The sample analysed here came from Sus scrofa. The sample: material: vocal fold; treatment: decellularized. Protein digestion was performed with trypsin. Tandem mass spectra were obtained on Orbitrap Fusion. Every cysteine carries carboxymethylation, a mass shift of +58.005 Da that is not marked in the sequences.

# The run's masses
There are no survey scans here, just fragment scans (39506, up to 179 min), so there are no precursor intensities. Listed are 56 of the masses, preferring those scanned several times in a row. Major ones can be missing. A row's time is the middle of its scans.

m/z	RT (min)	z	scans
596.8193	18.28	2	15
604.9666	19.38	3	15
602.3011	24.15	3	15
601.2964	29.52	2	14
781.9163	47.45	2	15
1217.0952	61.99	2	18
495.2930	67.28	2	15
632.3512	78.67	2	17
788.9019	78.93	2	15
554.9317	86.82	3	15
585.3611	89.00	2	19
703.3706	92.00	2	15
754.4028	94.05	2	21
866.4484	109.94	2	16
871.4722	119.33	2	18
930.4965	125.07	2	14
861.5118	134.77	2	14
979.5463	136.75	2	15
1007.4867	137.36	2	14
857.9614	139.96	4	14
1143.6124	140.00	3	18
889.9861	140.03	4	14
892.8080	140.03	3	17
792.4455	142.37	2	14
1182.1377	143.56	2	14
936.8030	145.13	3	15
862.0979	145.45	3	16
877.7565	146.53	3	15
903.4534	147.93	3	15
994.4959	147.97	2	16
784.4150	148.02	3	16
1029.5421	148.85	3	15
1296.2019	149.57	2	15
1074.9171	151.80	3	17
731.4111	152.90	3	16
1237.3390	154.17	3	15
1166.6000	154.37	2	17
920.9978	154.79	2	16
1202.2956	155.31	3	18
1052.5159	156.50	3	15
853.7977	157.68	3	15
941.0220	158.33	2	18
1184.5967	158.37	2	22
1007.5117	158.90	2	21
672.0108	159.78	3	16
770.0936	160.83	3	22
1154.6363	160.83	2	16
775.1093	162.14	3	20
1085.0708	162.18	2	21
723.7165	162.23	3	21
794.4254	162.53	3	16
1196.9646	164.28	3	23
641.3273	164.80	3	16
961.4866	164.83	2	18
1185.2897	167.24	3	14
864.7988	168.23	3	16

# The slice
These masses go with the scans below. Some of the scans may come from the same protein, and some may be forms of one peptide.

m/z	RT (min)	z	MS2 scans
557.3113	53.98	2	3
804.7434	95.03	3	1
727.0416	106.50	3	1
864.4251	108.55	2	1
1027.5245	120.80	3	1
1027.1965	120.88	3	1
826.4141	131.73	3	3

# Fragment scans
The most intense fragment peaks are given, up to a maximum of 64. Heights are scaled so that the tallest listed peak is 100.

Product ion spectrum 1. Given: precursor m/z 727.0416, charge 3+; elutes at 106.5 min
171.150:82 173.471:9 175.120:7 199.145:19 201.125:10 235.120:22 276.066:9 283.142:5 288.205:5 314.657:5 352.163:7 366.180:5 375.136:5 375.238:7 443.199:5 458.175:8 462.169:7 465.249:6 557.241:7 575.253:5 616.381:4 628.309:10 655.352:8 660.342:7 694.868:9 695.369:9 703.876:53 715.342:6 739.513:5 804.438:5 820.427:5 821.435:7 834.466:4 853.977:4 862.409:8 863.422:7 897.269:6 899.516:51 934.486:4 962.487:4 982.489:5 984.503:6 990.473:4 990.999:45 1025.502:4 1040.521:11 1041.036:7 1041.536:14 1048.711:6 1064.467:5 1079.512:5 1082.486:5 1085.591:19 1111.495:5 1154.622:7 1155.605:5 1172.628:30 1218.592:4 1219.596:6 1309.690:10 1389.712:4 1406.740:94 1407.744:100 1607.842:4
Call: VVGGCVSIPHSWPWQISLR
Reliability: very strong
Source protein: Plasminogen (PLG, P06867)
Assignments: y1 = 175.12; y2 = 288.21; y3 = 375.24; y5 = 616.38; y7 = 899.52; y8 = 1085.59; y9 = 1172.63; y10 = 1309.69; y10^2 = 655.35; y11 = 1406.74; y11^2 = 703.88; y16^2 = 962.49; y17^2 = 991.00; y18^2 = 1040.52; b2 = 199.15; y9-H2O = 1154.62; y9-NH3 = 1155.61; y11-NH3 = 1389.71; y11-H2O^2 = 694.87; y11-NH3^2 = 695.37; y17-NH3^2 = 982.49; a2 = 171.15; SI internal = 201.13; PH internal = 235.12; GGC internal = 276.07; VGGC internal = 375.14; y11 13C = 1407.74

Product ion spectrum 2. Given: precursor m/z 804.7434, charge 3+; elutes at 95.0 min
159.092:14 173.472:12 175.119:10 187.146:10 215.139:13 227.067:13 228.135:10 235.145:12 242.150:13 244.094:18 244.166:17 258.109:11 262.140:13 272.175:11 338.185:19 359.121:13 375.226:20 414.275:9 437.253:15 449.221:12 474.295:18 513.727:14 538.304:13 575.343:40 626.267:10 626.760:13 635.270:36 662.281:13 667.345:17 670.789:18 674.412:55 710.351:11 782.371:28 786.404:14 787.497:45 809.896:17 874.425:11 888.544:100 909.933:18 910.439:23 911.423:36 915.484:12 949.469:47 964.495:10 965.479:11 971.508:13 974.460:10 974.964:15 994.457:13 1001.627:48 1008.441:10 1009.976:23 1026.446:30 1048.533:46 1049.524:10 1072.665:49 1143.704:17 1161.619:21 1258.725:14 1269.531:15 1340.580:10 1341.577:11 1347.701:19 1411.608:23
Call: LSHVTEDEDQDAALTIVTVLDK
Reliability: very strong
Source protein: Muscle-restricted coiled-coil protein (A0A8D0MW64)
Assignments: y2 = 262.14; y3 = 375.23; y4 = 474.30; y5 = 575.34; y6 = 674.41; y7 = 787.50; y8 = 888.54; y9 = 1001.63; y10 = 1072.67; y11 = 1143.70; y12 = 1258.73; b3 = 338.19; b4 = 437.25; b5 = 538.30; b6 = 667.35; b7 = 782.37; b8 = 911.42; b9 = 1026.45; b9^2 = 513.73; b11 = 1269.53; b11^2 = 635.27; b12 = 1340.58; b12^2 = 670.79; b13 = 1411.61; b9-H2O = 1008.44; b11-H2O^2 = 626.27; b11-NH3^2 = 626.76; b17-H2O^2 = 910.44; LT-CO internal = 187.15; LT internal = 215.14; DQ internal = 244.09; DAA internal = 258.11; DQD internal = 359.12; b12 13C = 1341.58

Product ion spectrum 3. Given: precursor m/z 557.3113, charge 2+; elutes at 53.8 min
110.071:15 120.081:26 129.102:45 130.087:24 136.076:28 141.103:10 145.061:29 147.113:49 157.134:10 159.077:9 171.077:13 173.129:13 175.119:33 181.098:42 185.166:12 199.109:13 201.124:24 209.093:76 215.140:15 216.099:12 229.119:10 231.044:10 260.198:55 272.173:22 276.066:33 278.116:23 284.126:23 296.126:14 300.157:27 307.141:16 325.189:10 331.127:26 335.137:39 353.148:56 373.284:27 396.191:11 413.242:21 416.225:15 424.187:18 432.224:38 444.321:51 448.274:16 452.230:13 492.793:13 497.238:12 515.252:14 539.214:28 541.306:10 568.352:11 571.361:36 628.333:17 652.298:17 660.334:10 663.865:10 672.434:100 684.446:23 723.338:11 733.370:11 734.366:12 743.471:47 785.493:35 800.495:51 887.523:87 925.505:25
Call: EPSGADIALLK
Reliability: very strong
Source protein: a variant or close relative of Plasminogen (PLG, P06867)
Assignments: y1 = 147.11; y2 = 260.20; y3 = 373.28; y4 = 444.32; y6 = 672.43; y7 = 743.47; y8 = 800.50; y9 = 887.52; y10^2 = 492.79; y1-H2O = 129.10; y1-NH3 = 130.09; b2-H2O = 209.09; b3-H2O = 296.13; b4-H2O = 353.15; b5-H2O = 424.19; b6-H2O = 539.21; b7-H2O = 652.30; b8-H2O = 723.34; a2 = 199.11; SG internal = 145.06; DI-CO internal = 201.12; SGA internal = 216.10; DI internal = 229.12; ADI internal = 300.16; SGAD internal = 331.13; DIAL internal = 413.24

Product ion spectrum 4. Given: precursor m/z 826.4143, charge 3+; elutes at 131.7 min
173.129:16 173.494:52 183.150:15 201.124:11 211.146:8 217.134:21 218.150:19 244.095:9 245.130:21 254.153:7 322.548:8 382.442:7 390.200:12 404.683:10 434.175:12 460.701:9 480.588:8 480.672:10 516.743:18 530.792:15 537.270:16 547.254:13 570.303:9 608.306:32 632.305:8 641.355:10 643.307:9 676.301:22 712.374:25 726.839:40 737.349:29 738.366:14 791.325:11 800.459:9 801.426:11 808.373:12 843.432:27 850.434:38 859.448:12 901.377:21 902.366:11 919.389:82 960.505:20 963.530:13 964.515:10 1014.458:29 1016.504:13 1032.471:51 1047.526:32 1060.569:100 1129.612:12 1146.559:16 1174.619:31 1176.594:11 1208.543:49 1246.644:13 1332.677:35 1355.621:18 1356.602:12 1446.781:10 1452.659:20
Call: no peptide assigned

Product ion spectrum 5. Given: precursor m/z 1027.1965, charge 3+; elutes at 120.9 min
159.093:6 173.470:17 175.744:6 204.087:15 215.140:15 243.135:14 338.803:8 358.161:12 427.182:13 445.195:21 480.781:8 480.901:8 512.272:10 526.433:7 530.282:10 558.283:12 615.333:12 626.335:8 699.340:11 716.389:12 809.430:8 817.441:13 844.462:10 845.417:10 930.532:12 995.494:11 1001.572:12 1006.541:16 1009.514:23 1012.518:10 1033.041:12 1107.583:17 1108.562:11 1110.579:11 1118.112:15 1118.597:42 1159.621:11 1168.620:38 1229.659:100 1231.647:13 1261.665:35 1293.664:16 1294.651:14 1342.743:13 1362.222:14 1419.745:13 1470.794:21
Call: LEDSLWTGLTDQHIQIPMAITAENLAAK
Reliability: very strong
Source protein: Acetyl-CoA acyltransferase 2 (ACAA2, A0A8D0NUH5)
Assignments: y7 = 716.39; y8 = 817.44; y9 = 930.53; y10 = 1001.57; y12 = 1229.66; y12^2 = 615.33; y13 = 1342.74; y14 = 1470.79; y19^2 = 1033.04; y21^2 = 1118.11; y22^2 = 1168.62; y23^2 = 1261.67; b2 = 243.14; b3 = 358.16; b4 = 445.20; b5 = 558.28; b7 = 845.42; y22-H2O^2 = 1159.62; b4-H2O = 427.18; a2 = 215.14; a5 = 530.28; imm(W) = 159.09

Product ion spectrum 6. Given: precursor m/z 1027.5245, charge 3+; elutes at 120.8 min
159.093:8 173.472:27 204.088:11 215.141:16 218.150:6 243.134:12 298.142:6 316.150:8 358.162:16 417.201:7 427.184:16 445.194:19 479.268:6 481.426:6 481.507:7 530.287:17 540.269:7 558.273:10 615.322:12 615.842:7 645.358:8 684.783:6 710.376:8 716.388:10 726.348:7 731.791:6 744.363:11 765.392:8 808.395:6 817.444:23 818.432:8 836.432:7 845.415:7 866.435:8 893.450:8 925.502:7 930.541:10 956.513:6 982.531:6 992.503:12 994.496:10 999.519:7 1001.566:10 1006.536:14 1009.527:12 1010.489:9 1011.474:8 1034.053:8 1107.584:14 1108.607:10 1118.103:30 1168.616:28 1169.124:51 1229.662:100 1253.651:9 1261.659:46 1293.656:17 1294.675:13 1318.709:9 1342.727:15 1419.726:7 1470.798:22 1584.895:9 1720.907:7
Call: LEDSLWTGLTDQHIQIPMAITAENLAAK isolated at M+1
Reliability: strong
Source protein: Acetyl-CoA acyltransferase 2 (ACAA2, A0A8D0NUH5)
Assignments: y2 = 218.15; y6 = 645.36; y7 = 716.39; y8 = 817.44; y9 = 930.54; y10 = 1001.57; y12 = 1229.66; y12^2 = 615.32; y13 = 1342.73; y14 = 1470.80; y18^2 = 982.53; y21^2 = 1118.10; y22^2 = 1168.62; y23^2 = 1261.66; b2 = 243.13; b3 = 358.16; b4 = 445.19; b5 = 558.27; b6 = 744.36; b7 = 845.42; b4-H2O = 427.18; b5-H2O = 540.27; b6-H2O = 726.35; a2 = 215.14; a4 = 417.20; a5 = 530.29; DSL-H2O internal = 298.14; DSL internal = 316.15; imm(W) = 159.09; y22^2 13C = 1169.12

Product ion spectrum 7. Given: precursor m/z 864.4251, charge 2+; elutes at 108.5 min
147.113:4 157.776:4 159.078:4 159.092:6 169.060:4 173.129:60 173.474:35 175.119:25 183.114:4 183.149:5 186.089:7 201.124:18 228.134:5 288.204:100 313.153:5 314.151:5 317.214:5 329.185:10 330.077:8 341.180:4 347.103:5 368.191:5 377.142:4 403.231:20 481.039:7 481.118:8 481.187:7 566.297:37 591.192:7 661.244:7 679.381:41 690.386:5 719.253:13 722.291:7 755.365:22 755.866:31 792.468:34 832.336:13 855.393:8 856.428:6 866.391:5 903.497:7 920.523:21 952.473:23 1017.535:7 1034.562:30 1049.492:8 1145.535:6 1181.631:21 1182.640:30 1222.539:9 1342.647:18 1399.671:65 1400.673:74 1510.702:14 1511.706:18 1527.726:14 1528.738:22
Call: TVQGCFNQLLYDIR
Reliability: very strong
Source protein: Tetraspanin-1 (A0A8D1JIX7)
Assignments: y1 = 175.12; y2 = 288.20; y3 = 403.23; y4 = 566.30; y5 = 679.38; y6 = 792.47; y7 = 920.52; y8 = 1034.56; y9 = 1181.63; y10 = 1342.65; y11 = 1399.67; y12 = 1527.73; b2 = 201.12; b3 = 329.19; b9 = 1049.49; y7-NH3 = 903.50; y8-NH3 = 1017.54; y12-NH3 = 1510.70; y12-H2O^2 = 755.37; y12-NH3^2 = 755.87; b2-H2O = 183.11; b4-H2O = 368.19; b10-NH3 = 1145.54; a2 = 173.13; QG internal = 186.09; VQ internal = 228.13; QGC internal = 347.10; y9 13C = 1182.64; y11 13C = 1400.67; y12-NH3 13C = 1511.71; y12 13C = 1528.74

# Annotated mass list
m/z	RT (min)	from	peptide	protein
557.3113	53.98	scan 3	EPSGADIALLK	a variant or close relative of PLG
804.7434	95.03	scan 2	LSHVTEDEDQDAALTIVTVLDK	Muscle-restricted coiled-coil protein (A0A8D0MW64)
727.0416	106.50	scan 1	VVGGCVSIPHSWPWQISLR	PLG
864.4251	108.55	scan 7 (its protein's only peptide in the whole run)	TVQGCFNQLLYDIR	Tetraspanin-1 (A0A8D1JIX7) (rests on one peptide)
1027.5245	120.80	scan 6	LEDSLWTGLTDQHIQIPMAITAENLAAK isolated at M+1	ACAA2
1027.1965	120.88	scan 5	LEDSLWTGLTDQHIQIPMAITAENLAAK	ACAA2
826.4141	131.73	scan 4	unlabelled	-

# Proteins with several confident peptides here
- Scans 1 and 3: 2 peptides of Plasminogen (PLG, P06867) or of its close relatives.